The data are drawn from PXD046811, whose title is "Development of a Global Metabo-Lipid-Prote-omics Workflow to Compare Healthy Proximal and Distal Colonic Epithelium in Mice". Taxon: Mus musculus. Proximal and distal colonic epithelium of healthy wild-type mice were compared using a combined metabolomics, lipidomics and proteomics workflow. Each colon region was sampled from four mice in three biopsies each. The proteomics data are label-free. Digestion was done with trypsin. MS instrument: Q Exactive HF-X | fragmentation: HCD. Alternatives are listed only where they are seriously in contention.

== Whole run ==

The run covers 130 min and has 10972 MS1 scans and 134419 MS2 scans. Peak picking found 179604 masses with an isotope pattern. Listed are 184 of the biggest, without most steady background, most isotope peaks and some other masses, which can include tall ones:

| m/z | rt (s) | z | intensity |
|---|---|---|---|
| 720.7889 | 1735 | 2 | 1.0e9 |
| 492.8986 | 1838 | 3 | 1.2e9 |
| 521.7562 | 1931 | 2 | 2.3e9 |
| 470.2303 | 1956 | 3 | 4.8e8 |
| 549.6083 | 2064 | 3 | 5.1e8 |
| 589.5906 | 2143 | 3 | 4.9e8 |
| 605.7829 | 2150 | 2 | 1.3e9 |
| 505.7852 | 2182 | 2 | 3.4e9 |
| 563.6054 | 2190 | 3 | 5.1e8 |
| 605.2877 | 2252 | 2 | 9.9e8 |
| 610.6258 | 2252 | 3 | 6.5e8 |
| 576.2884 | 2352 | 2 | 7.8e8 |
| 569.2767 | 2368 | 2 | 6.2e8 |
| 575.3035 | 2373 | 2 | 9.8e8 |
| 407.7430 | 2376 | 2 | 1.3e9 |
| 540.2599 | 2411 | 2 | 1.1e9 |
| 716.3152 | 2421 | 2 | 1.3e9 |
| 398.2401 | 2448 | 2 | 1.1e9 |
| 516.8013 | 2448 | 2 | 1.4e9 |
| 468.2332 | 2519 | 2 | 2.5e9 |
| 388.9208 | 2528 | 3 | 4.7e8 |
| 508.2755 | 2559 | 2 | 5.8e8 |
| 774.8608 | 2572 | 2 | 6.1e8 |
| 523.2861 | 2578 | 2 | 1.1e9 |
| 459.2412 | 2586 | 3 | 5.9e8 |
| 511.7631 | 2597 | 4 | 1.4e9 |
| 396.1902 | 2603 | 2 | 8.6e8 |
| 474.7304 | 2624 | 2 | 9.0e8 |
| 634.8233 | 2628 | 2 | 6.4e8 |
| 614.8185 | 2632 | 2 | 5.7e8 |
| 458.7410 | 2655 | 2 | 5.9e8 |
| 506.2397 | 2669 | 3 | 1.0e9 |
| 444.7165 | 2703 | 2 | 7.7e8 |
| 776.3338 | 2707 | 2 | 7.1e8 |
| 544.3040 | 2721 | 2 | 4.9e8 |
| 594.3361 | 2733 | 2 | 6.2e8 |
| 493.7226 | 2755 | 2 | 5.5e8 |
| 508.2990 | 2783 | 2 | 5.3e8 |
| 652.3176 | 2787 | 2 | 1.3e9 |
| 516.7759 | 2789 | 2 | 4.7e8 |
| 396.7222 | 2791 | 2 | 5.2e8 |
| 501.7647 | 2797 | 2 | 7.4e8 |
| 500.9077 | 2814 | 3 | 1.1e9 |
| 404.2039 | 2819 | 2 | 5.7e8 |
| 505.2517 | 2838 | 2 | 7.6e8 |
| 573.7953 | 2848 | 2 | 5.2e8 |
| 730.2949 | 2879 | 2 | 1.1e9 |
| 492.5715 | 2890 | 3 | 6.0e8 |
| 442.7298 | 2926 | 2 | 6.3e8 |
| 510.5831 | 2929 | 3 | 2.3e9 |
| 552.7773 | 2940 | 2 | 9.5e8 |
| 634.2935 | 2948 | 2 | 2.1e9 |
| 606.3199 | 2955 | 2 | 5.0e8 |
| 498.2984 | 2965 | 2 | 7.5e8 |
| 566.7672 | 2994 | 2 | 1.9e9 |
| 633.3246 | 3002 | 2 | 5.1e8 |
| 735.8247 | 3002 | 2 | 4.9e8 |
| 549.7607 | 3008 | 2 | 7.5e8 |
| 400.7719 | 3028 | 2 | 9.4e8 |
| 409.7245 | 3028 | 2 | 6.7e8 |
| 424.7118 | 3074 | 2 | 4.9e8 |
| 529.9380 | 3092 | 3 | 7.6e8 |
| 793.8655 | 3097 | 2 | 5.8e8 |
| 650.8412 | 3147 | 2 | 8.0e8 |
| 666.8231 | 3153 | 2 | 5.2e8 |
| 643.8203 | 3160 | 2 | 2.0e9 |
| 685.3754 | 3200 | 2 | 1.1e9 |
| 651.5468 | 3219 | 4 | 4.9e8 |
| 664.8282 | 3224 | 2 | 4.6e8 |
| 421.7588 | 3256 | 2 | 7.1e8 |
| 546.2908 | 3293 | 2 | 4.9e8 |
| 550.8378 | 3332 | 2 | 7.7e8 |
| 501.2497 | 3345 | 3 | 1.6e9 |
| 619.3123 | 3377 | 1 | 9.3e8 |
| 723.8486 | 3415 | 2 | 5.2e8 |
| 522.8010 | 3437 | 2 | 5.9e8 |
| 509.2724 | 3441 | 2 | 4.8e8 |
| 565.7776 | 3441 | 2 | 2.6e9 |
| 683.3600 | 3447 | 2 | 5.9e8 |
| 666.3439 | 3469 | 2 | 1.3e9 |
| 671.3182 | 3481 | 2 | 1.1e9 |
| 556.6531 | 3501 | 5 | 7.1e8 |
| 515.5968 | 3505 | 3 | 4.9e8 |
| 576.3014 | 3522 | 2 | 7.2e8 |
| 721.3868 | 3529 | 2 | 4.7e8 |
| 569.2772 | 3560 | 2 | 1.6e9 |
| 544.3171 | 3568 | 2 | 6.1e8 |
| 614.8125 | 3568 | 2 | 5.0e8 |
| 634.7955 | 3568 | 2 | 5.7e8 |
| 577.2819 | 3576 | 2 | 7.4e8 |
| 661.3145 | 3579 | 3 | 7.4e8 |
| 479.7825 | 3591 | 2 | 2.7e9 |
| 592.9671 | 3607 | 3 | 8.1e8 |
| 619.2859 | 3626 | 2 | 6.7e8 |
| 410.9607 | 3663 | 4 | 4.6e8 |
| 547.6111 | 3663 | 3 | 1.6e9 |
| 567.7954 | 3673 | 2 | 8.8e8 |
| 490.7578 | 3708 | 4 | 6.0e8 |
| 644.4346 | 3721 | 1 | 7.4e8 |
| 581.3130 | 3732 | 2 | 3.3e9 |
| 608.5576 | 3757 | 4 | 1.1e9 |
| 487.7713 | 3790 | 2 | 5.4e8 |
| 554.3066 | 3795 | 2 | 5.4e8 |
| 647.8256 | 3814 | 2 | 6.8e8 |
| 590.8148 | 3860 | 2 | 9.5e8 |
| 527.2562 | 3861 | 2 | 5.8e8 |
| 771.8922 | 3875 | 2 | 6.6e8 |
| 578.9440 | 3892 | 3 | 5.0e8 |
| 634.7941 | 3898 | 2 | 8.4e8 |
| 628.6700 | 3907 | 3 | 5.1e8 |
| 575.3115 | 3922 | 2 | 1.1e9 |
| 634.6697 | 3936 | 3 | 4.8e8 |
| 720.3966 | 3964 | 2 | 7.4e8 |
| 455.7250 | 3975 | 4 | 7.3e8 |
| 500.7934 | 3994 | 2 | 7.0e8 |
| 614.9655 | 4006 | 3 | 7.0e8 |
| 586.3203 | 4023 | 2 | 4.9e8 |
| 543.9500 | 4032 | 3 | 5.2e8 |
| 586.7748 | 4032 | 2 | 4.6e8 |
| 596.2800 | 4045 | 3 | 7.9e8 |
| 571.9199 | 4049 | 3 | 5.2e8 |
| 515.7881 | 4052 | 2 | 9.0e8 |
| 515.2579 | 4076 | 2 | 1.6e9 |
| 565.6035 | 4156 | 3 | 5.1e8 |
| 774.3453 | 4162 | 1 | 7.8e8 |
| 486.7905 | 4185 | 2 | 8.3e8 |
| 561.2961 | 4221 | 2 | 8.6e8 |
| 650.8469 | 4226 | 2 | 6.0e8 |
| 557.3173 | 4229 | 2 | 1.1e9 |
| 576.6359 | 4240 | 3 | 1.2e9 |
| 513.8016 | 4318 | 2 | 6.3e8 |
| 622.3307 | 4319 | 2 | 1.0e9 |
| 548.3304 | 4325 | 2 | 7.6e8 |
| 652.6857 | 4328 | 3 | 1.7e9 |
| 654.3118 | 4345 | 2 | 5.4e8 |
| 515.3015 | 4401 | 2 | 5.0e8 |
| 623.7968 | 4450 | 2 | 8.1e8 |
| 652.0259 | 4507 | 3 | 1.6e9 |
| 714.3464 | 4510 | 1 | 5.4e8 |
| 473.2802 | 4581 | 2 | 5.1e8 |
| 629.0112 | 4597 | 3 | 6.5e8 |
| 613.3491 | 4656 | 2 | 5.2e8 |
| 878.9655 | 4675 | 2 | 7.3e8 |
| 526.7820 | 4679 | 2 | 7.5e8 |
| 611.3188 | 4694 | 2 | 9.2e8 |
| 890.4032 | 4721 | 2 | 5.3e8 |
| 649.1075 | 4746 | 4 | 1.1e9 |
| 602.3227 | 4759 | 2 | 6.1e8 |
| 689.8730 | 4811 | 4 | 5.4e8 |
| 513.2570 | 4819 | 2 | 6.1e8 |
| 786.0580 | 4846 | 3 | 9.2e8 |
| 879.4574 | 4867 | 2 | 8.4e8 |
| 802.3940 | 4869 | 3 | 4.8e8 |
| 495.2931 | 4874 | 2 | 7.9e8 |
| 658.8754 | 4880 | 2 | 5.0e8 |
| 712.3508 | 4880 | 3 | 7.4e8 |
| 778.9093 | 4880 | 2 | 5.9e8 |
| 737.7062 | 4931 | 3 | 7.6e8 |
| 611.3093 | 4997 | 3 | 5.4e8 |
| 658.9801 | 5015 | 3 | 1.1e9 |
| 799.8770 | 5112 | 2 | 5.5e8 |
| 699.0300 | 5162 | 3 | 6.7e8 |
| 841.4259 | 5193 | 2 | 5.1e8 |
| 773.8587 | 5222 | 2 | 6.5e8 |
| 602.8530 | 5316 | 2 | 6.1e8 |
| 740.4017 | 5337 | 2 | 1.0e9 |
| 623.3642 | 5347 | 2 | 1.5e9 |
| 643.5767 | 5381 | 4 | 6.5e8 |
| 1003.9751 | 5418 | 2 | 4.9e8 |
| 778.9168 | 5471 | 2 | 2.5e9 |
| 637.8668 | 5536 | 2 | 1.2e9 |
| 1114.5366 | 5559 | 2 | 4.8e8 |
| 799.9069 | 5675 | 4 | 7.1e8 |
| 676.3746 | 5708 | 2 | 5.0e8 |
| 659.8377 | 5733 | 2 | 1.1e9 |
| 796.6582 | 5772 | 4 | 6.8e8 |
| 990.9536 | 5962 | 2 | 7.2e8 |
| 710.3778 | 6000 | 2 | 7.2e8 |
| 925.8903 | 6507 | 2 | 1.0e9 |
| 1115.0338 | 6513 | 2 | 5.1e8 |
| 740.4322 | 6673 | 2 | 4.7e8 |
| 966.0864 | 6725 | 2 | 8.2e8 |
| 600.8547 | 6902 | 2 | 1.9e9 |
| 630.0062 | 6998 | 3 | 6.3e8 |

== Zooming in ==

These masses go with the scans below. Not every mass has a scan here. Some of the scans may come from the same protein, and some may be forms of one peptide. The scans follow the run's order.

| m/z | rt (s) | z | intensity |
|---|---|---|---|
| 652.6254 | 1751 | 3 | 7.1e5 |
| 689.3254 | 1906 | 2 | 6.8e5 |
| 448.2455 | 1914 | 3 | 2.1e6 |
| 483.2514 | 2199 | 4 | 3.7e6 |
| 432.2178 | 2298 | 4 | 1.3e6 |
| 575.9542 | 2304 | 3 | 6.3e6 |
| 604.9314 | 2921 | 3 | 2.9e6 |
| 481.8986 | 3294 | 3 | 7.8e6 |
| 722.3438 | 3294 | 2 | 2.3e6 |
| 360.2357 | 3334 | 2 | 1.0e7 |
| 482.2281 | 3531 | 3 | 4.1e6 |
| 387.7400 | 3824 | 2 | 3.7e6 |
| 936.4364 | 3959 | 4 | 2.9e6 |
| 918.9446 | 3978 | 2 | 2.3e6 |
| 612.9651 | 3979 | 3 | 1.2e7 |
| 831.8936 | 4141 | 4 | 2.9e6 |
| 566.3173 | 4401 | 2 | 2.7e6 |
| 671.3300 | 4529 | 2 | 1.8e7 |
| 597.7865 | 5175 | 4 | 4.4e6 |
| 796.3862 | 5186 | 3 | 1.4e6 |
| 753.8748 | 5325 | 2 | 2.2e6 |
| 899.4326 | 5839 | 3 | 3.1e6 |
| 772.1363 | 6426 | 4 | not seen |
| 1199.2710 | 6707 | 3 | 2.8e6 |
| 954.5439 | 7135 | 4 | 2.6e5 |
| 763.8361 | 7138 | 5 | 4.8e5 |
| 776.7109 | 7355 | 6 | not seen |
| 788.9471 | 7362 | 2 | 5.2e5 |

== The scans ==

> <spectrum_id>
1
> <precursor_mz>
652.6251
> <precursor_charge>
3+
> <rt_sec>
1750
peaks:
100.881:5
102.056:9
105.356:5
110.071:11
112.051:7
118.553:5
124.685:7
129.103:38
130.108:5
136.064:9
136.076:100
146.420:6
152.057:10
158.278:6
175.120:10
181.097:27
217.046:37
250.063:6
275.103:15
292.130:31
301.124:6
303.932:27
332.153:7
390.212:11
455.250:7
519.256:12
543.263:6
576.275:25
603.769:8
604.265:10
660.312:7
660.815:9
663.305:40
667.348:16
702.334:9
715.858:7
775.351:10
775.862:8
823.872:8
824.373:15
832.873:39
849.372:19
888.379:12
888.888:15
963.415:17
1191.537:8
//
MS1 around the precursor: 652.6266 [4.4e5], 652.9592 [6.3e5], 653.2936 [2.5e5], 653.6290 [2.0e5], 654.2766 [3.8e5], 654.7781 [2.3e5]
Explained peaks: 102.056 [imm(E)] | 136.076 [imm(Y)] | 175.120 [y1] | 275.103 [b2-NH3] | 292.130 [b2] | 332.153 [y6++] | 390.212 [y3] | 519.256 [y4] | 576.275 [y5] | 660.312 [y12++] | 660.815 [y12++ 13C] | 663.305 [y6] | 775.351 [y14++] | 823.872 [y15-H2O++] | 824.373 [y15-NH3++] | 832.873 [y15++] | 849.372 [y8] | 888.379 [y16-NH3++] | 888.888 [y16-NH3++ 13C] | 963.415 [y9] | 1191.537 [y11]
Top candidate: YQDTEKEVNGESGESQR
Confidence in the match: 0.99
Runners-up: none close
From: Cell death regulator Aven (Aven, Q9D9K3)

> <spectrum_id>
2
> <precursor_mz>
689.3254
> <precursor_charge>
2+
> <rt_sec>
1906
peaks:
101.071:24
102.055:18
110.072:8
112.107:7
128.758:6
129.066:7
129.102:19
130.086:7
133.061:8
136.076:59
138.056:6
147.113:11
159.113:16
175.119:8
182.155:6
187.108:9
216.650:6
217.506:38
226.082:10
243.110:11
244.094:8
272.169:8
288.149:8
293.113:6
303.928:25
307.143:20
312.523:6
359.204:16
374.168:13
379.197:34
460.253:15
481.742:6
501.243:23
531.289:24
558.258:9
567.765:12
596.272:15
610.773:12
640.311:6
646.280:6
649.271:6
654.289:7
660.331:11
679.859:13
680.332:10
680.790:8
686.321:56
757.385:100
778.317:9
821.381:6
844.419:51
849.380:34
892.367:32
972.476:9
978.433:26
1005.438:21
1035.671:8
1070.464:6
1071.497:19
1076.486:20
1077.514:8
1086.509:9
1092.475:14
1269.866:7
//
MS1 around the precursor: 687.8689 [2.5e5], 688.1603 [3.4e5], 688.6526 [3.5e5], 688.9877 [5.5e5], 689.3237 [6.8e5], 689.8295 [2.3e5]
Explained peaks: 101.071 [imm(Q)] | 102.055 [imm(E)] | 129.102 [y1-H2O] | 130.086 [y1-NH3] | 147.113 [y1] | 159.113 [a2] | 187.108 [b2] | 307.143 [y2] | 481.742 [y7++] | 596.272 [y9++] | 680.332 [prec-H2O++] | 849.380 [y6] | 1071.497 [b9] | 1077.514 [y8]
Top candidate: SVNDLRQEEC[Carbamidomethyl]K
Confidence in the match: 0.90
Runners-up: none close
From: N-acetylgalactosaminyltransferase 7 (Galnt7, Q80VA0)
Likely co-fragmented peptide: RAASDGQYENQSPEATSPR, charge 3, m/z 688.65; its peaks: 175.119 [y1] | 272.169 [y2] | 359.204 [y3] | 460.253 [y4] | 501.243 [b5] | 531.289 [y5] | 558.258 [b6] | 660.331 [y6] | 686.321 [b7] | 757.385 [y7] | 844.419 [y8] | 972.476 [y9] | 978.433 [b9] | 1086.509 [y10] | 1092.475 [b10]

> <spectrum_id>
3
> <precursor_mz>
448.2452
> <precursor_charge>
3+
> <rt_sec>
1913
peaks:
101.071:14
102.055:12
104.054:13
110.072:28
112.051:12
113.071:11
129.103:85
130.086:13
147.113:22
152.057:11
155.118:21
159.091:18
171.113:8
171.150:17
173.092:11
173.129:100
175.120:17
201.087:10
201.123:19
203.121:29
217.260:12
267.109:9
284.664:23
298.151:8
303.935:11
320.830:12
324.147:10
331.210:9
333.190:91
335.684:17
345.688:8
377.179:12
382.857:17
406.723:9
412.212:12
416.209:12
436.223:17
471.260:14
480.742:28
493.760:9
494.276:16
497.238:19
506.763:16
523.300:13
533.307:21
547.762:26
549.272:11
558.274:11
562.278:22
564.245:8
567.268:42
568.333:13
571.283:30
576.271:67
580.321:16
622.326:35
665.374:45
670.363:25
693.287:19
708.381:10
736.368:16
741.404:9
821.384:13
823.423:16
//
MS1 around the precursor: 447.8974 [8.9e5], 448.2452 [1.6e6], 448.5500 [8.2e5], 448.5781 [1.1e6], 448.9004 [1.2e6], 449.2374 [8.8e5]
Explained peaks: 102.055 [imm(E)] | 104.054 [imm(M)] | 110.072 [imm(H)] | 129.103 [y1-H2O] | 130.086 [y1-NH3] | 147.113 [y1] | 436.223 [y4] | 493.760 [y9++] | 494.276 [b4] | 549.272 [y10-H2O++] | 622.326 [y6] | 736.368 [y7]
Top candidate: VKEHINSVSAMK
Confidence in the match: 0.90
Runners-up: none close
From: Cytoplasmic dynein 1 heavy chain 1 (Dync1h1, Q9JHU4)

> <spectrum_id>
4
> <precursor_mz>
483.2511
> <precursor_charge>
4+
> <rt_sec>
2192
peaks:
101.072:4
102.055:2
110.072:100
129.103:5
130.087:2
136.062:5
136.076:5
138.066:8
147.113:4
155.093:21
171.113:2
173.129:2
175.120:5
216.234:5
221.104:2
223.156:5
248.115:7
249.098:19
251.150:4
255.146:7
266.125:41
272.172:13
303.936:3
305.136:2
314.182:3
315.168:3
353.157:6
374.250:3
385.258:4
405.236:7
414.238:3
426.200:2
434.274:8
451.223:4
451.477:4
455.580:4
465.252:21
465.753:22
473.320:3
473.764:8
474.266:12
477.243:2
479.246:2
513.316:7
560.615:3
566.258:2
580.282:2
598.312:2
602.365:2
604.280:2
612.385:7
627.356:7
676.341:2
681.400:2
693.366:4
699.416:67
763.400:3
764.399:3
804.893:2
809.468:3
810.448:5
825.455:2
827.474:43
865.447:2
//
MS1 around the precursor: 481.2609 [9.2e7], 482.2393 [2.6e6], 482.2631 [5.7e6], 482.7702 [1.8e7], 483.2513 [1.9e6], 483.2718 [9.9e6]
Explained peaks: none
Top candidate: unknown
Part of the spectrum fits: HQSVQLPR, charge 2, m/z 482.77; its peaks: 175.120 [y1] | 266.125 [b2] | 272.172 [y2] | 353.157 [b3] | 385.258 [y3] | 513.316 [y4] | 580.282 [b5] | 612.385 [y5] | 693.366 [b6] | 699.416 [y6] | 827.474 [y7]

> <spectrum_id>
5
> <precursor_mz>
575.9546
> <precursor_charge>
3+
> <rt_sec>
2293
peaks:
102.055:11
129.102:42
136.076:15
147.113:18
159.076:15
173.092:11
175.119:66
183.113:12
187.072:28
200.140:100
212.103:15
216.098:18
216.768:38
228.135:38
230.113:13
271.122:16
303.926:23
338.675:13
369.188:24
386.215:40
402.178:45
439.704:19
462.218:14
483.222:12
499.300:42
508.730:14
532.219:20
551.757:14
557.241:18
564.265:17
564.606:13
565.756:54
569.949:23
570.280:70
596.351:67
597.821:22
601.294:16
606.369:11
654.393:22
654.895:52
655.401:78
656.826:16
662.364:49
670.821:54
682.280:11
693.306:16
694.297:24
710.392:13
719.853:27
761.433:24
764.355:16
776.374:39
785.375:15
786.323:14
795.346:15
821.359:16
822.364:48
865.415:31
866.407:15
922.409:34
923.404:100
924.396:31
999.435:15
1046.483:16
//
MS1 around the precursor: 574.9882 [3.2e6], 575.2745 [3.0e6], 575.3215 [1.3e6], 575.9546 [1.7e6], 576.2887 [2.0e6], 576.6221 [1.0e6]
Explained peaks: 102.055 [imm(E)] | 175.119 [y1] | 271.122 [b2-NH3] | 369.188 [y3-NH3] | 386.215 [y3] | 402.178 [b6++] | 499.300 [y4] | 508.730 [b8++] | 532.219 [b4] | 557.241 [b9-NH3++] | 565.756 [b9++] | 569.949 [prec-H2O+++] | 570.280 [prec-NH3+++] | 596.351 [y5] | 597.821 [y10++] | 670.821 [b11++] | 710.392 [y6] | 719.853 [y12++] | 776.374 [b13++] | 786.323 [b6-NH3] | 999.435 [b8-NH3]
Top candidate: MREDRDVNNPLPNR
Confidence in the match: 0.99
Runners-up: none close
From: N-acetylgalactosaminyltransferase 7 (Galnt7, Q80VA0)

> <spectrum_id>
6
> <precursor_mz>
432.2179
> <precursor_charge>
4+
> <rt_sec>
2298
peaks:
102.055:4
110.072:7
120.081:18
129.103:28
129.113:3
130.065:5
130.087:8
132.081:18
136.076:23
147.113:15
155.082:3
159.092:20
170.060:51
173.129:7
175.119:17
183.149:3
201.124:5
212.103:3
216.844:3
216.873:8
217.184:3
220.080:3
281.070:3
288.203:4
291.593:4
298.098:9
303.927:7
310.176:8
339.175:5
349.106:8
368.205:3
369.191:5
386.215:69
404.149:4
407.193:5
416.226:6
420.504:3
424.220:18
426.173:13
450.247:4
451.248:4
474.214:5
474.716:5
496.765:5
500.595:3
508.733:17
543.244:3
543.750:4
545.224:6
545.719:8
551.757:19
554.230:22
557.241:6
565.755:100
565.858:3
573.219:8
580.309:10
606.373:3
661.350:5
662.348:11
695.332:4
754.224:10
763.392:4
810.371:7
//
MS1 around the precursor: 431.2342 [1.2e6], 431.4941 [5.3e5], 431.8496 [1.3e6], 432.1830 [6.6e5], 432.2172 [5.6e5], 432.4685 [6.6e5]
The same neutral mass as scan 5, in a different charge state and at about the same time. Shared peaks include that scan's b8++, b9++, y1 and y3.
Explained peaks: 102.055 [imm(E)] | 129.113 [imm(R)] | 175.119 [y1] | 368.205 [y3-H2O] | 369.191 [y3-NH3] | 386.215 [y3] | 508.733 [b8++] | 557.241 [b9-NH3++] | 565.755 [b9++]
Top candidate: MREDRDVNNPLPNR
Confidence in the match: 0.90
Runners-up: none close
From: N-acetylgalactosaminyltransferase 7 (Galnt7, Q80VA0)

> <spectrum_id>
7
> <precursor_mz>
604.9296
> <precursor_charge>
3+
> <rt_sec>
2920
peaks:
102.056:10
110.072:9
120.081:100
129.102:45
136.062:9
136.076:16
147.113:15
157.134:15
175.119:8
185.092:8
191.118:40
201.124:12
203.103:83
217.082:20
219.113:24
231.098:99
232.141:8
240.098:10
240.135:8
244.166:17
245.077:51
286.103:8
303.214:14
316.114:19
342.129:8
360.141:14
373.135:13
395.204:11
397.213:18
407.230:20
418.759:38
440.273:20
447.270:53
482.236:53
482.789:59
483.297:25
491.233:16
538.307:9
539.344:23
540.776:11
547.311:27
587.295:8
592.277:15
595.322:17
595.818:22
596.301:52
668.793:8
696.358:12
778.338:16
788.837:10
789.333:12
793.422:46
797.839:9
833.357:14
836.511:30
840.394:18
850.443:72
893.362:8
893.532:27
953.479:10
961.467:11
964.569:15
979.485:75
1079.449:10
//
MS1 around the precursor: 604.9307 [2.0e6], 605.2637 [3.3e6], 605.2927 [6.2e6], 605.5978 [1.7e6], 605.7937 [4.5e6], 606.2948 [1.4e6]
Explained peaks: 102.056 [imm(E)] | 120.081 [imm(F)] | 129.102 [y1-H2O] | 147.113 [y1] | 191.118 [a2] | 219.113 [b2] | 244.166 [y2] | 491.233 [y4] | 592.277 [y5] | 668.793 [y11++] | 778.338 [y7] | 788.837 [y13-H2O++] | 789.333 [y13-NH3++] | 797.839 [y13++] | 833.357 [y14++] | 893.362 [y8] | 1079.449 [y9]
Top candidate: FAEEKEWDGETSC[Carbamidomethyl]PK
Confidence in the match: 0.99
Runners-up: none close
From: Cell death regulator Aven (Aven, Q9D9K3)
Likely co-fragmented peptide: TEEGPTLSYGR, charge 2, m/z 605.29; its peaks: 175.119 [y1] | 231.098 [b2] | 232.141 [y2] | 360.141 [b3] | 395.204 [y3] | 482.236 [y4] | 595.322 [y5] | 793.422 [y7] | 850.443 [y8] | 979.485 [y9]

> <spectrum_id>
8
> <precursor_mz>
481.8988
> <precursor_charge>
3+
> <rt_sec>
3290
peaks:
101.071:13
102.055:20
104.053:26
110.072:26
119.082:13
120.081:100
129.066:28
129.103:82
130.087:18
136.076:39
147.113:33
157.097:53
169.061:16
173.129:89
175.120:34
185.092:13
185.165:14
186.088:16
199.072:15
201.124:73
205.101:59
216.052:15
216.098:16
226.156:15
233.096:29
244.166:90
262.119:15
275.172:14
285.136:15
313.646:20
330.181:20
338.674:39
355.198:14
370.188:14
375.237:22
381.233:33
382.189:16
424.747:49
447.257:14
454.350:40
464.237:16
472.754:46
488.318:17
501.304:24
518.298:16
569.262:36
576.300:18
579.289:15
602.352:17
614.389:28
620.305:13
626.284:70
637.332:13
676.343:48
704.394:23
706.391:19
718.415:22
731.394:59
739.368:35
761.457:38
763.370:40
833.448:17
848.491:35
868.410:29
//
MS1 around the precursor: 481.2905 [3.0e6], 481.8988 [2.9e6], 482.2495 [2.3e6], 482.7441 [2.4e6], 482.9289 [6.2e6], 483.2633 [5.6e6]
Explained peaks: 102.055 [imm(E)] | 110.072 [imm(H)] | 120.081 [imm(F)] | 175.120 [y1] | 199.072 [b2-NH3] | 216.098 [b2] | 262.119 [int. GGF] | 285.136 [y4++] | 313.646 [y5++] | 370.188 [y6++] | 569.262 [y4] | 626.284 [y5] | 739.368 [y6] | 868.410 [y7]
Top candidate: TNGGFVELGPC[Carbamidomethyl]HR
Confidence in the match: 0.99
Runners-up: none close
From: N-acetylgalactosaminyltransferase 7 (Galnt7, Q80VA0)

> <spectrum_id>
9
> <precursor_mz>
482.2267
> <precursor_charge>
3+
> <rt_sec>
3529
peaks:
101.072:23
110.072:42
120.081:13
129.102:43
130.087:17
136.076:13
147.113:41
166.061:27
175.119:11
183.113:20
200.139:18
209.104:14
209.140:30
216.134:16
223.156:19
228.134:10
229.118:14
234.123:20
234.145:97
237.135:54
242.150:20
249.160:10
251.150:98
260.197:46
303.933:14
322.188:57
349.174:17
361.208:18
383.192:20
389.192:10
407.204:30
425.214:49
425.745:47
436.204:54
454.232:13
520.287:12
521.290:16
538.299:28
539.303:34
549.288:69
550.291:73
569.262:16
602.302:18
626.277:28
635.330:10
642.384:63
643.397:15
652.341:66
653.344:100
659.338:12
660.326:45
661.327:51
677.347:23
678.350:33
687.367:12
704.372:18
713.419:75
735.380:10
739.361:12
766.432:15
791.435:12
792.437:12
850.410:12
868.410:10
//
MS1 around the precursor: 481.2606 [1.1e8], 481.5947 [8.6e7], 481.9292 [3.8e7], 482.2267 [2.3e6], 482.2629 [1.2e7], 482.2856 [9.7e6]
Relative to scan 8, the neutral mass is about 0.98 Da heavier. Shared peaks include that scan's y1, y4, y5, y6 and y7.
Explained peaks: 110.072 [imm(H)] | 120.081 [imm(F)] | 175.119 [y1] | 569.262 [y4] | 626.277 [y5] | 739.361 [y6] | 850.410 [y7-H2O] | 868.410 [y7]
Top candidate: TN[Deamidated]GGFVELGPC[Carbamidomethyl]HR
Confidence in the match: 0.75
Runners-up: none close
From: N-acetylgalactosaminyltransferase 7 (Galnt7, Q80VA0), if the peptide is right

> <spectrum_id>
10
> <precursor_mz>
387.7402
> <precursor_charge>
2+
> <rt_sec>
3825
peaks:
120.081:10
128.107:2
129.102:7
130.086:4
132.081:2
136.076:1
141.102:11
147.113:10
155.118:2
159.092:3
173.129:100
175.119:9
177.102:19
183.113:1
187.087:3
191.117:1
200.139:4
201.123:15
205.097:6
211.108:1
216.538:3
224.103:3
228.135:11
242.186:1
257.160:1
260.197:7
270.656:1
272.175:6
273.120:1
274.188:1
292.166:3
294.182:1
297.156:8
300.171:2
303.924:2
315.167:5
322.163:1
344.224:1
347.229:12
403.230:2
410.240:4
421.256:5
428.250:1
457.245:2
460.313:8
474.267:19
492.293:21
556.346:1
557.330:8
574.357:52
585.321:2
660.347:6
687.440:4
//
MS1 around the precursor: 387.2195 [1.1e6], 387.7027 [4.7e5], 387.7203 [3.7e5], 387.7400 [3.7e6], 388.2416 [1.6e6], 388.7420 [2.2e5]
Explained peaks: 129.102 [y1-H2O] | 130.086 [y1-NH3] | 147.113 [y1] | 173.129 [a2] | 183.113 [b2-H2O] | 200.139 [int. LN-CO] | 201.123 [b2] | 228.135 [int. LN] | 242.186 [y2-H2O] | 260.197 [y2] | 297.156 [b3-H2O] | 315.167 [b3] | 344.224 [y6++] | 347.229 [y3] | 410.240 [b4-H2O] | 428.250 [b4] | 460.313 [y4] | 556.346 [y5-H2O] | 557.330 [y5-NH3] | 574.357 [y5] | 687.440 [y6]
Top candidate: SLNLSLK
Confidence in the match: 0.99
Runners-up: none close
From: NADH-ubiquinone oxidoreductase chain 5 (Mtnd5, P03921)

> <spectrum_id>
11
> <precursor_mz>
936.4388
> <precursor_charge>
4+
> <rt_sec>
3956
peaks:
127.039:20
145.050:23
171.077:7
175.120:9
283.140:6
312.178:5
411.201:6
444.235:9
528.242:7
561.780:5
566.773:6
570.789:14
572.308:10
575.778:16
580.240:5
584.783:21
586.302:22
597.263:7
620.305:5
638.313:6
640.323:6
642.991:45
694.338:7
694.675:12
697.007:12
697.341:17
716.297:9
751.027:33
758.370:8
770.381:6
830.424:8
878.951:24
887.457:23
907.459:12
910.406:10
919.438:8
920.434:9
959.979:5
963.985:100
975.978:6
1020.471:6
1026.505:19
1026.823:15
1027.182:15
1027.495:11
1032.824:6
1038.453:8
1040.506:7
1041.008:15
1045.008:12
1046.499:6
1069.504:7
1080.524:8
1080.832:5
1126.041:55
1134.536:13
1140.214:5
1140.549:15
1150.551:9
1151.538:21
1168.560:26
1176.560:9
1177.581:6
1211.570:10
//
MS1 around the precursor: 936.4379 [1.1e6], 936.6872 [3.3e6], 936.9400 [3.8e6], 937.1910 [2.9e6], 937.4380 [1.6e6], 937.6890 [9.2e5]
Explained peaks: none
Top candidate: unknown

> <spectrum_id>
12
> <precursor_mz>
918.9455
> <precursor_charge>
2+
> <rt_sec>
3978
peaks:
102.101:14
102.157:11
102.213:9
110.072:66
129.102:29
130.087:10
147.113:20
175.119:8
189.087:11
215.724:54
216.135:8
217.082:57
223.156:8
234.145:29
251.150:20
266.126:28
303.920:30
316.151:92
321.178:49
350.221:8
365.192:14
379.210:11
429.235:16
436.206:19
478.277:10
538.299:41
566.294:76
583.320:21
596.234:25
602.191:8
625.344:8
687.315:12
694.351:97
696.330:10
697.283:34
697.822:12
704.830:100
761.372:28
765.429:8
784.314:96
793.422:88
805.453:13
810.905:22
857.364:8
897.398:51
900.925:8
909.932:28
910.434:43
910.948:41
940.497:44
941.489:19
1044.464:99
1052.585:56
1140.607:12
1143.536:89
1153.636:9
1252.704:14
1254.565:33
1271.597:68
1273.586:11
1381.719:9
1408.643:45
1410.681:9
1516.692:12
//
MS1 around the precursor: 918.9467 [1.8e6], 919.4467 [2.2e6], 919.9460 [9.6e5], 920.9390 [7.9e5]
Explained peaks: 110.072 [imm(H)] | 129.102 [y1-H2O] | 130.087 [y1-NH3] | 147.113 [y1] | 189.087 [a2] | 216.135 [y2-H2O] | 217.082 [b2] | 223.156 [int. LH-CO] | 234.145 [y2] | 251.150 [int. LH] | 266.126 [int. HQ] | 316.151 [b3] | 321.178 [y3] | 350.221 [int. VLH] | 365.192 [int. HQV] | 379.210 [int. LHQ] | 429.235 [b4] | 436.206 [y4] | 478.277 [int. VLHQ] | 538.299 [a5] | 566.294 [b5] | 596.234 [y5] | 694.351 [b6] | 697.283 [y6] | 704.830 [y12++] | 761.372 [y13++] | 765.429 [a7] | 784.314 [y7] | 793.422 [b7] | 810.905 [y14++] | 897.398 [y8] | 909.932 [prec-H2O++] | 910.434 [prec-NH3++] | 940.497 [b8] | 1044.464 [y9] | 1140.607 [b10] | 1143.536 [y10] | 1254.565 [y11-NH3] | 1271.597 [y11] | 1408.643 [y12]
Top candidate: SEVLHQVFISTC[Carbamidomethyl]DSSK
Confidence in the match: 0.99
Runners-up: none close
From: N-acetylgalactosaminyltransferase 7 (Galnt7, Q80VA0)

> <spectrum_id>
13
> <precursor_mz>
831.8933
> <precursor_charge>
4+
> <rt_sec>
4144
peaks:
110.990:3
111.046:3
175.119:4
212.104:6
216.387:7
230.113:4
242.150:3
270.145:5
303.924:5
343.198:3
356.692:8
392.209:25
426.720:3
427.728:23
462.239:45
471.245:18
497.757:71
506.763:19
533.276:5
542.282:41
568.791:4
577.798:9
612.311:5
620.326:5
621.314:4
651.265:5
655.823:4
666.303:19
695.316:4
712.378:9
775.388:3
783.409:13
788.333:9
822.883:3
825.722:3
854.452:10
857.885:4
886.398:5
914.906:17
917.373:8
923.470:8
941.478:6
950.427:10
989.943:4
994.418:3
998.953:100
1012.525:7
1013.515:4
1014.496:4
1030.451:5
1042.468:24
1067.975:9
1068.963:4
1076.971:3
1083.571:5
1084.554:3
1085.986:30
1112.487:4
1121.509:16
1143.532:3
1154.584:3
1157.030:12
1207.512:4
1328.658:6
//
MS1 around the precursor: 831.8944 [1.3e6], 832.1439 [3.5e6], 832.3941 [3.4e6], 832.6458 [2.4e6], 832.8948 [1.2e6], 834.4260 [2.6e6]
Explained peaks: 175.119 [y1] | 212.104 [int. AAS-H2O] | 230.113 [int. AAS] | 356.692 [b8++] | 392.209 [b9++] | 427.728 [b10++] | 462.239 [b11-H2O++] | 471.245 [b11++] | 497.757 [b12-H2O++] | 506.763 [b12++] | 533.276 [b13-H2O++] | 542.282 [b13++] | 568.791 [b14-H2O++] | 577.798 [b14++] | 612.311 [b15-H2O++] | 621.314 [b15++] | 651.265 [y5] | 655.823 [b16-H2O++] | 666.303 [y19+++] | 695.316 [y20+++] | 712.378 [b8] | 783.409 [b9] | 788.333 [y6] | 854.452 [b10] | 857.885 [y15++] | 886.398 [y16++] | 914.906 [y17++] | 917.373 [y7] | 923.470 [b11-H2O] | 941.478 [b11] | 950.427 [y18++] | 989.943 [y19-H2O++] | 998.953 [y19++] | 1012.525 [b12] | 1030.451 [y8] | 1042.468 [y20++] | 1076.971 [y21-H2O++] | 1083.571 [b13] | 1085.986 [y21++] | 1112.487 [y22-H2O++] | 1121.509 [y22++] | 1143.532 [y9] | 1154.584 [b14] | 1157.030 [y23++] | 1328.658 [b16]
Top candidate: RPAASSAAAASAAASSPAGGGGEAQELLEHC[Carbamidomethyl]GVC[Carbamidomethyl]R
Confidence in the match: 0.99
Runners-up: none close
From: Transcription intermediary factor 1-beta (Trim28, Q62318)

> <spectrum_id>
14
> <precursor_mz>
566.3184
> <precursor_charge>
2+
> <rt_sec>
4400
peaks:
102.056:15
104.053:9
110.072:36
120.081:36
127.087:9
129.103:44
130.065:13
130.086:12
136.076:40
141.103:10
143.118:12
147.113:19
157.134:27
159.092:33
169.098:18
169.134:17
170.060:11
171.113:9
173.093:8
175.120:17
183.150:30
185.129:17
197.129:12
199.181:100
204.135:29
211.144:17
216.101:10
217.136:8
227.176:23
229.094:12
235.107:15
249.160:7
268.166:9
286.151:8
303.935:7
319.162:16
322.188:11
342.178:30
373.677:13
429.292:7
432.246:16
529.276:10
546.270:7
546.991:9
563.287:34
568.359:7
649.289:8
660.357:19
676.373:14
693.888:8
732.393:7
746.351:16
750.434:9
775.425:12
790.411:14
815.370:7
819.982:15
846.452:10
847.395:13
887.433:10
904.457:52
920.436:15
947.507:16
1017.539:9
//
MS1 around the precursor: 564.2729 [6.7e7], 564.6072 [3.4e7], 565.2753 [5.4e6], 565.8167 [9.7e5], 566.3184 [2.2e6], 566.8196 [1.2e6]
Explained peaks: 102.056 [imm(E)] | 129.103 [y1-H2O] | 130.086 [y1-NH3] | 147.113 [y1] | 157.134 [a2] | 185.129 [b2] | 204.135 [y2] | 268.166 [b3-H2O] | 775.425 [y7] | 846.452 [y8] | 947.507 [y9]
Top candidate: ALTAELDTLGK
Confidence in the match: 0.90
Runners-up: none close
From: 17-beta-hydroxysteroid dehydrogenase 13 (Hsd17b13, Q8VCR2)

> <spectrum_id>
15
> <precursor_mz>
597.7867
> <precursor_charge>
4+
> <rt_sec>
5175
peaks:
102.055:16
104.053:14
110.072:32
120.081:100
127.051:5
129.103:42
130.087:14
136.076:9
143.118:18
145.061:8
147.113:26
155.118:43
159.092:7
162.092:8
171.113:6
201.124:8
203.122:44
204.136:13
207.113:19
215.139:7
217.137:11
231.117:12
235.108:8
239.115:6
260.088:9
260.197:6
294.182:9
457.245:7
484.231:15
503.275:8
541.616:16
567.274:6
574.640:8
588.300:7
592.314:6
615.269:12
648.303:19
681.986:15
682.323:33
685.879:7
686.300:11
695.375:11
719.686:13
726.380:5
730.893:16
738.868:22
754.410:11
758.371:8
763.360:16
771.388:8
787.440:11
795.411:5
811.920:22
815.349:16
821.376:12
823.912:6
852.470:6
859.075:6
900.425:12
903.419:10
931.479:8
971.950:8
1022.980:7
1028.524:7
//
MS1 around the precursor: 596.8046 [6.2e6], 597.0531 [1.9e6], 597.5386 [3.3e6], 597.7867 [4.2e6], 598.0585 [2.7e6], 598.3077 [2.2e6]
Explained peaks: 102.055 [imm(E)] | 104.053 [imm(M)] | 110.072 [imm(H)] | 120.081 [imm(F)] | 129.103 [y1-H2O] | 130.087 [y1-NH3] | 136.076 [imm(Y)] | 147.113 [y1] | 159.092 [imm(W)] | 203.122 [a2] | 215.139 [int. IT] | 231.117 [b2] | 239.115 [int. TH] | 294.182 [y2] | 457.245 [y3] | 588.300 [y8++] | 648.303 [y14+++] | 681.986 [y15+++] | 682.323 [y15+++ 13C] | 719.686 [y16+++] | 763.360 [y17+++] | 771.388 [y5] | 900.425 [y6] | 903.419 [y13++] | 971.950 [y14++] | 1028.524 [y7]
Top candidate: VMITHC[Carbamidomethyl]NLNEFKEWQYFK at M+1
Confidence in the match: 0.80
Runners-up: VMITHC[Carbamidomethyl]NLN[Deamidated]EFKEWQYFK, probability 0.10; VMITHC[Carbamidomethyl]N[Deamidated]LNEFKEWQYFK, probability 0.10
From: N-acetylgalactosaminyltransferase 7 (Galnt7, Q80VA0)

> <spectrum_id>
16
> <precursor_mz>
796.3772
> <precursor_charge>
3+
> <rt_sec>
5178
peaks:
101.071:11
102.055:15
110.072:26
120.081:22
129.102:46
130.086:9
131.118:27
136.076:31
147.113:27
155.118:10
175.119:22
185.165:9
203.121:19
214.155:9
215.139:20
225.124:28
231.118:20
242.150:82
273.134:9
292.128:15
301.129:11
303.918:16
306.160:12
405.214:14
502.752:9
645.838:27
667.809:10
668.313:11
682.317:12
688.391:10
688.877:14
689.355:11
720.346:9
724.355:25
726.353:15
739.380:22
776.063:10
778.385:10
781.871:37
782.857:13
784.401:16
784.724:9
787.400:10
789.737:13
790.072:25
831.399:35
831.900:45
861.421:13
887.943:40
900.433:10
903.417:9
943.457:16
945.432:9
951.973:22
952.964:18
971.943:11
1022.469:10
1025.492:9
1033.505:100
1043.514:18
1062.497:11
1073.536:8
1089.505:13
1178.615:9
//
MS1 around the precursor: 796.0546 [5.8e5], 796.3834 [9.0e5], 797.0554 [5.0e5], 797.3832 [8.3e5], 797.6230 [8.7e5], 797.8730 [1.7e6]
Explained peaks: 101.071 [imm(Q)] | 102.055 [imm(E)] | 110.072 [imm(H)] | 120.081 [imm(F)] | 129.102 [y1-H2O] | 130.086 [y1-NH3] | 136.076 [imm(Y)] | 147.113 [y1] | 203.121 [a2] | 231.118 [b2] | 900.433 [y6] | 903.417 [y13++] | 971.943 [y14++] | 1022.469 [y15++]
Top candidate: VMITHC[Carbamidomethyl]NLNEFKEWQYFK
Confidence in the match: 0.90
Runners-up: none close
From: N-acetylgalactosaminyltransferase 7 (Galnt7, Q80VA0)

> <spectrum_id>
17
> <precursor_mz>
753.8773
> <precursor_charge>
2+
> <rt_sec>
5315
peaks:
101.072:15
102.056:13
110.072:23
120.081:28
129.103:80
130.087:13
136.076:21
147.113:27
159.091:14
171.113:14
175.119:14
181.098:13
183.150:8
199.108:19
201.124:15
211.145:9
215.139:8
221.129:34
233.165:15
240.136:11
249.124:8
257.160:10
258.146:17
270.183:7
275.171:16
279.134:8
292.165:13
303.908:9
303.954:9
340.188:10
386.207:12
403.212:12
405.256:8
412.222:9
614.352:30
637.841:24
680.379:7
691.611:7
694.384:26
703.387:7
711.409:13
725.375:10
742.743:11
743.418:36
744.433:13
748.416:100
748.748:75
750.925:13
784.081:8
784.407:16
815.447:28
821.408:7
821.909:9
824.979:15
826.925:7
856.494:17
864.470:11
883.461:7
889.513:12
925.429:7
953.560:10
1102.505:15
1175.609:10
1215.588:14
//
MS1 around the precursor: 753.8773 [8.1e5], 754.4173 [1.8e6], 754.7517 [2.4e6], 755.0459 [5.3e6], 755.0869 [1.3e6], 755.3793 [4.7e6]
Explained peaks: 101.072 [imm(Q)] | 102.056 [imm(E)] | 120.081 [imm(F)] | 129.103 [y1-H2O] | 130.087 [y1-NH3] | 136.076 [imm(Y)] | 147.113 [y1] | 159.091 [imm(W)] | 292.165 [b2] | 1102.505 [y8] | 1215.588 [y9]
Top candidate: YKLYQEMFAWK
Confidence in the match: 0.90
Runners-up: none close
From: Cytoplasmic dynein 1 heavy chain 1 (Dync1h1, Q9JHU4)

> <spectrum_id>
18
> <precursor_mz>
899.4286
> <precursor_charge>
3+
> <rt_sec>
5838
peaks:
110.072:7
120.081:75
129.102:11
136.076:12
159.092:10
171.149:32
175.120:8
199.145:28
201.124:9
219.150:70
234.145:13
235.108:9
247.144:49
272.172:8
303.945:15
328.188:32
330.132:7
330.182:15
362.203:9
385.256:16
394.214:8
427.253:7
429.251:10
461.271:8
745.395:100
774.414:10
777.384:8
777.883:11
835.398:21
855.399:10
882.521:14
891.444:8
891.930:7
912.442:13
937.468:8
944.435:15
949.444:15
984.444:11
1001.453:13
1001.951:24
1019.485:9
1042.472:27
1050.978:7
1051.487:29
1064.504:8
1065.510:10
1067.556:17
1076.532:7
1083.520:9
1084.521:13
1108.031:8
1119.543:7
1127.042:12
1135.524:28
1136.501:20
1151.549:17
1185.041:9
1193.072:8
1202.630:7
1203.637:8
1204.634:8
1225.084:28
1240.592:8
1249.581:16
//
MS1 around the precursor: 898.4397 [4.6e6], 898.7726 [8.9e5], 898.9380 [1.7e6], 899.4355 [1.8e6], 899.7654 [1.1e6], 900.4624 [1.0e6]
Explained peaks: 120.081 [imm(F)] | 129.102 [y1-H2O] | 136.076 [imm(Y)] | 159.092 [imm(W)] | 171.149 [a2] | 199.145 [b2] | 234.145 [y2] | 328.188 [b3] | 427.253 [b4] | 774.414 [y7] | 891.930 [y14++] | 937.468 [y8] | 949.444 [y15++] | 1042.472 [y16++] | 1084.521 [y9] | 1135.524 [y17++] | 1185.041 [y18++] | 1249.581 [y19++]
Top candidate: VVEVWWDEYKDYFYASRPESK
Confidence in the match: 0.99
Runners-up: none close
From: N-acetylgalactosaminyltransferase 7 (Galnt7, Q80VA0)

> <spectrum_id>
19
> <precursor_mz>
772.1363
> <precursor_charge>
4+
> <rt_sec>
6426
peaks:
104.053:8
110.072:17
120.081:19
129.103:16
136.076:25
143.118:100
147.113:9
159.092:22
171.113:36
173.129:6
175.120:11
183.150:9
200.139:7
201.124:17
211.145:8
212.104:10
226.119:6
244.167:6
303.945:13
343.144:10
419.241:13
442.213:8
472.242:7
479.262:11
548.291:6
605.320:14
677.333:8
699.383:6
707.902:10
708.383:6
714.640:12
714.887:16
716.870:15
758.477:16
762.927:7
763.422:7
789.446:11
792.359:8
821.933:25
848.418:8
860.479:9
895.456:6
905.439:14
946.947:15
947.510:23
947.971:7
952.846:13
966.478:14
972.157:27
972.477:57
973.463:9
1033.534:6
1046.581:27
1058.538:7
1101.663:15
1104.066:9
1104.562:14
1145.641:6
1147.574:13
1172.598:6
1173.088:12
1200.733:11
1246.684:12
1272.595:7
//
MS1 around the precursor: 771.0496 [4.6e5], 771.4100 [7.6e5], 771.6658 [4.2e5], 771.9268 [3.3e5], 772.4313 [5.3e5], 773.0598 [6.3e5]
Explained peaks: 104.053 [imm(M)] | 110.072 [imm(H)] | 136.076 [imm(Y)] | 143.118 [a2] | 159.092 [imm(W)] | 171.113 [b2] | 175.120 [y1] | 183.150 [int. LP-CO] | 211.145 [int. LP] | 548.291 [y13+++] | 677.333 [y5] | 716.870 [y11++] | 792.359 [y6] | 821.933 [y13++] | 905.439 [y7] | 972.477 [y24+++] | 1033.534 [y8] | 1104.562 [y18++] | 1147.574 [y9] | 1173.088 [y19++]
Top candidate: AVDDLNLHSYSN[Deamidated]LPIWVNKLDMEIER
Confidence in the match: 0.40
Runners-up: AVDDLN[Deamidated]LHSYSNLPIWVNKLDMEIER, probability 0.35; AVDDLNLHSYSNLPIWVNKLDMEIER at M+1, probability 0.05
From: Cytoplasmic dynein 1 heavy chain 1 (Dync1h1, Q9JHU4)

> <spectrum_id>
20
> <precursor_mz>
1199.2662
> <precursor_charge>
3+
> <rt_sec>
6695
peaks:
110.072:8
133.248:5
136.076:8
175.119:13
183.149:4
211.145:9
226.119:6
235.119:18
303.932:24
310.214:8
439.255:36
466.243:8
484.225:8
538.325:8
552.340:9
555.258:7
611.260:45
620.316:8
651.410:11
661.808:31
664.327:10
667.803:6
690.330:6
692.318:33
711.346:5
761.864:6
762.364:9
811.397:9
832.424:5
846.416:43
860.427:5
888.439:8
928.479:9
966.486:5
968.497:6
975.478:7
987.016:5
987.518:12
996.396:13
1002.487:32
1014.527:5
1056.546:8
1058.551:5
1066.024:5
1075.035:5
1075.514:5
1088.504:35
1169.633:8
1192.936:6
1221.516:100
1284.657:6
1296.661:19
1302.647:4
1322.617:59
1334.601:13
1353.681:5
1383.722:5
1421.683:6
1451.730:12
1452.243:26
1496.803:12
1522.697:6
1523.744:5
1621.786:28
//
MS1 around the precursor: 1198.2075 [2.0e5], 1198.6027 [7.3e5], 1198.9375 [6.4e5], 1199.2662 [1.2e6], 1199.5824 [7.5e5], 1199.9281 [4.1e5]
Explained peaks: 136.076 [imm(Y)] | 175.119 [y1] | 310.214 [int. VPI] | 439.255 [int. PIID] | 466.243 [y4] | 538.325 [int. PIIDV] | 611.260 [y12++] | 651.410 [int. PIIDVI] | 667.803 [y13++] | 846.416 [b7] | 928.479 [b17++] | 996.396 [y10] | 1056.546 [b9] | 1066.024 [b19-NH3++] | 1169.633 [b10] | 1192.936 [prec-H2O+++] | 1221.516 [y12] | 1284.657 [b11] | 1334.601 [y13] | 1383.722 [b12] | 1496.803 [b13]
Top candidate: DRTIC[Carbamidomethyl]TVPIIDVISGNTYEIIPQGGGDEDGYAR at M+1
Confidence in the match: 0.85
Runners-up: DRTIC[Carbamidomethyl]TVPIIDVISGN[Deamidated]TYEIIPQGGGDEDGYAR, probability 0.05
From: N-acetylgalactosaminyltransferase 7 (Galnt7, Q80VA0)

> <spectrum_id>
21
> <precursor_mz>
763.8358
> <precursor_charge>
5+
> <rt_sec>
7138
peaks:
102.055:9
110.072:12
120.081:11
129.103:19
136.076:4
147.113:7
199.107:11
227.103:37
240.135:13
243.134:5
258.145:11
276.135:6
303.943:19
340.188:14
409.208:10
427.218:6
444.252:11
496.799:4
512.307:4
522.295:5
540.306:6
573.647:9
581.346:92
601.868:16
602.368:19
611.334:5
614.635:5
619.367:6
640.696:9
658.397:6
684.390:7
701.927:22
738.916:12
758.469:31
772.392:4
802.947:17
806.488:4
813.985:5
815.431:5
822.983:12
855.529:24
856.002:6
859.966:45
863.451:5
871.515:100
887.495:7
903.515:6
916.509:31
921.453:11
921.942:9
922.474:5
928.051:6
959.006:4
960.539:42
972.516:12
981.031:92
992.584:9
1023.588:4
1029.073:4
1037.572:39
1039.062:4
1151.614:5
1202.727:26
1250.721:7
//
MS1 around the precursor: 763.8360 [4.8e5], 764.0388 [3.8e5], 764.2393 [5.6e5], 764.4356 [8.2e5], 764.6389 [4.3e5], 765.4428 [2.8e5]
Explained peaks: 102.055 [imm(E)] | 110.072 [imm(H)] | 129.103 [y1-H2O] | 147.113 [y1] | 199.107 [int. PE-CO] | 227.103 [int. PE] | 243.134 [int. EL] | 258.145 [y5-NH3++] | 340.188 [int. EIP] | 427.218 [int. PEIS] | 496.799 [y9++] | 540.306 [int. PEISL] | 573.647 [b15+++] | 581.346 [y16+++] | 601.868 [y11++] | 602.368 [y11++ 13C] | 611.334 [b16+++] | 658.397 [y12++] | 684.390 [b6] | 701.927 [y13++] | 738.916 [b13++] | 758.469 [y7] | 802.947 [b14++] | 813.985 [y15-H2O++] | 815.431 [b7] | 822.983 [y15++] | 855.529 [y8] | 859.966 [b15++] | 871.515 [y16++] | 916.509 [b16++] | 928.051 [y17++] | 972.516 [b17-NH3++] | 981.031 [b17++] | 992.584 [y9] | 1029.073 [b18-NH3++] | 1037.572 [b18++] | 1202.727 [y11]
Top candidate: KIAELEMGLLHLQQNIEIPEISLPIHPIITNVAK
Confidence in the match: 0.90
Runners-up: none close
From: Cytoplasmic dynein 1 heavy chain 1 (Dync1h1, Q9JHU4)

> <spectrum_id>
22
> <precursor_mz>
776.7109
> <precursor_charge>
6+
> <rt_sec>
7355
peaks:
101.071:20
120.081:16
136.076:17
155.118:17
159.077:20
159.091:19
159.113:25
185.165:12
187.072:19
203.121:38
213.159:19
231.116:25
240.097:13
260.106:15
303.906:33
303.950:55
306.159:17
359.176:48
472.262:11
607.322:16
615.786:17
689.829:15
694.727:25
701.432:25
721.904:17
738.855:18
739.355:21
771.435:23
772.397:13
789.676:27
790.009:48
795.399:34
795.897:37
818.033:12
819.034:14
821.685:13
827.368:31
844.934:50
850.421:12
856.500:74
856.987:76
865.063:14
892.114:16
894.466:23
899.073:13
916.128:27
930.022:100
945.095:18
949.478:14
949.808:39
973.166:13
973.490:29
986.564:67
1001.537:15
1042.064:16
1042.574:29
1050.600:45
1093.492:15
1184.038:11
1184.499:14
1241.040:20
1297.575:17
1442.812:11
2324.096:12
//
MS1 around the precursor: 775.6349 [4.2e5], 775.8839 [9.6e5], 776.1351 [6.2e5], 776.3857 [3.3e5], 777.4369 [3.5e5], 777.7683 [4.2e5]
Explained peaks: 101.071 [imm(Q)] | 120.081 [imm(F)] | 136.076 [imm(Y)] | 159.091 [imm(W)] | 159.113 [a2] | 306.159 [y2] | 607.322 [y5] | 615.786 [y10++] | 738.855 [y12++] | 739.355 [y12++ 13C] | 789.676 [b18+++] | 790.009 [b18+++ 13C] | 795.399 [y13++] | 795.897 [y13++ 13C] | 827.368 [b19+++] | 844.934 [y14++] | 850.421 [y7] | 865.063 [b20+++] | 894.466 [y15++]
Top candidate: SVNDLRQEEC[Carbamidomethyl]KYWHYDENLLTSSVVIVFHNEGWSTLMR
Confidence in the match: 0.90
Runners-up: none close
From: N-acetylgalactosaminyltransferase 7 (Galnt7, Q80VA0)
Likely co-fragmented peptide: VMQLFGLVNTLLANDPTSLRK, charge 3, m/z 777.44; its peaks: 231.116 [b2] | 359.176 [b3] | 472.262 [b4] | 701.432 [y6] | 1001.537 [y9]

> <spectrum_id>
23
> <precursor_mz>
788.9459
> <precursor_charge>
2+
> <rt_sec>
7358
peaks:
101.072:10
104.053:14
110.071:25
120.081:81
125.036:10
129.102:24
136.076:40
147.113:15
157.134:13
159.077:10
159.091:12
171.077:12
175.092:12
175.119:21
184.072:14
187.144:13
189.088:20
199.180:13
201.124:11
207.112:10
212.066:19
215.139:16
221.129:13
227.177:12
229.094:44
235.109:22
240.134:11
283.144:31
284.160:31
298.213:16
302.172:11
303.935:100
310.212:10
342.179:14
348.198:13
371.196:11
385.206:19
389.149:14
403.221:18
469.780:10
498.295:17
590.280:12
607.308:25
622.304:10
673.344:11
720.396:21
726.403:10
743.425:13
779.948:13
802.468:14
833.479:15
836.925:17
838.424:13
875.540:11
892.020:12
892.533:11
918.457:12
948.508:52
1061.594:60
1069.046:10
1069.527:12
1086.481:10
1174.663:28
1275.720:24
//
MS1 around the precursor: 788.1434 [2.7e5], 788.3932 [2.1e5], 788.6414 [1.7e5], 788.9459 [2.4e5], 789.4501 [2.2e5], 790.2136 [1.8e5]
Explained peaks: 129.102 [y1-H2O] | 147.113 [y1] | 159.091 [imm(W)] | 171.077 [b2-H2O] | 189.088 [b2] | 284.160 [b3-H2O] | 302.172 [b3] | 385.206 [b4-H2O] | 403.221 [b4] | 498.295 [b5-H2O] | 590.280 [y4-NH3] | 607.308 [y4] | 720.396 [y5] | 726.403 [b7-H2O] | 779.948 [prec-H2O++] | 833.479 [y6] | 948.508 [y7] | 1061.594 [y8] | 1174.663 [y9] | 1275.720 [y10]
Top candidate: TSLTLLDLIW[Dioxidation]LEK
Confidence in the match: 0.85
Runners-up: none close
From: NADH-ubiquinone oxidoreductase chain 5 (Mtnd5, P03921)

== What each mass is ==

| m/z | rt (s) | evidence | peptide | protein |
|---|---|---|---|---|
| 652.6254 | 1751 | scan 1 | YQDTEKEVNGESGESQR | Aven |
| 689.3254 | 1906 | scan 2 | SVNDLRQEEC[Carbamidomethyl]K | Galnt7 |
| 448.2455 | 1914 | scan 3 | VKEHINSVSAMK | Dync1h1 |
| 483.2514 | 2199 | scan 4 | unknown | - |
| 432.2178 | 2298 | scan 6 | MREDRDVNNPLPNR | Galnt7 |
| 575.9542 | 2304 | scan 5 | MREDRDVNNPLPNR | Galnt7 |
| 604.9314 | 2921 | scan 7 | FAEEKEWDGETSC[Carbamidomethyl]PK | Aven |
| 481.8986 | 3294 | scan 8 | TNGGFVELGPC[Carbamidomethyl]HR | Galnt7 |
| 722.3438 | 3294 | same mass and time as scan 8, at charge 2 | TNGGFVELGPC[Carbamidomethyl]HR | Galnt7 |
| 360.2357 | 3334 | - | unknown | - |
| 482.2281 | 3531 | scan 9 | TN[Deamidated]GGFVELGPC[Carbamidomethyl]HR (uncertain) | Galnt7, if the peptide is right |
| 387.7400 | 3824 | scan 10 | SLNLSLK | Mtnd5 |
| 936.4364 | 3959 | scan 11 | unknown | - |
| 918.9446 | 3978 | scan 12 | SEVLHQVFISTC[Carbamidomethyl]DSSK | Galnt7 |
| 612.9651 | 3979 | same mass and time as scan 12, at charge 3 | SEVLHQVFISTC[Carbamidomethyl]DSSK | Galnt7 |
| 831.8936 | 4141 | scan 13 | RPAASSAAAASAAASSPAGGGGEAQELLEHC[Carbamidomethyl]GVC[Carbamidomethyl]R | Trim28 |
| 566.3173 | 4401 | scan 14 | ALTAELDTLGK | Hsd17b13 |
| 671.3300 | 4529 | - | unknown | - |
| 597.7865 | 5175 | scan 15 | VMITHC[Carbamidomethyl]NLNEFKEWQYFK at M+1 (uncertain) | Galnt7 |
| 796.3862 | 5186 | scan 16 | VMITHC[Carbamidomethyl]NLNEFKEWQYFK | Galnt7 |
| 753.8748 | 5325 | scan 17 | YKLYQEMFAWK | Dync1h1 |
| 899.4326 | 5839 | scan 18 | VVEVWWDEYKDYFYASRPESK | Galnt7 |
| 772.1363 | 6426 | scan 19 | AVDDLNLHSYSN[Deamidated]LPIWVNKLDMEIER (modification uncertain) | Dync1h1 |
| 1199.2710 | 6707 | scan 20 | DRTIC[Carbamidomethyl]TVPIIDVISGNTYEIIPQGGGDEDGYAR at M+1 | Galnt7 |
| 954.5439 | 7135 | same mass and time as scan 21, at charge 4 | KIAELEMGLLHLQQNIEIPEISLPIHPIITNVAK | Dync1h1 |
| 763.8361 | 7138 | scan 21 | KIAELEMGLLHLQQNIEIPEISLPIHPIITNVAK | Dync1h1 |
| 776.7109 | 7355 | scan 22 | SVNDLRQEEC[Carbamidomethyl]KYWHYDENLLTSSVVIVFHNEGWSTLMR | Galnt7 |
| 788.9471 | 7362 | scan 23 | TSLTLLDLIW[Dioxidation]LEK | Mtnd5 |

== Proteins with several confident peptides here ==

- Scans 1 and 7: 2 peptides of Cell death regulator Aven (Aven, Q9D9K3). These scans cover residues 109-125 and 145-159 of its 342 residues.
- Scans 2, 5, 6, 8, 12, 15, 16, 18, 20 and 22: 8 peptides of N-acetylgalactosaminyltransferase 7 (Galnt7, Q80VA0). These scans cover residues 41-54, 188-225, 321-353, 468-488, 552-564, 595-612 and 629-644 of its 657 residues. Scan 9 may belong here too.
- Scans 3, 17, 19 and 21: 4 peptides of Cytoplasmic dynein 1 heavy chain 1 (Dync1h1, Q9JHU4). These scans cover residues 183-216, 882-907, 978-988 and 1495-1506 of its 4644 residues.
- Scans 10 and 23: 2 peptides of NADH-ubiquinone oxidoreductase chain 5 (Mtnd5, P03921). These scans cover residues 541-560 of its 607 residues.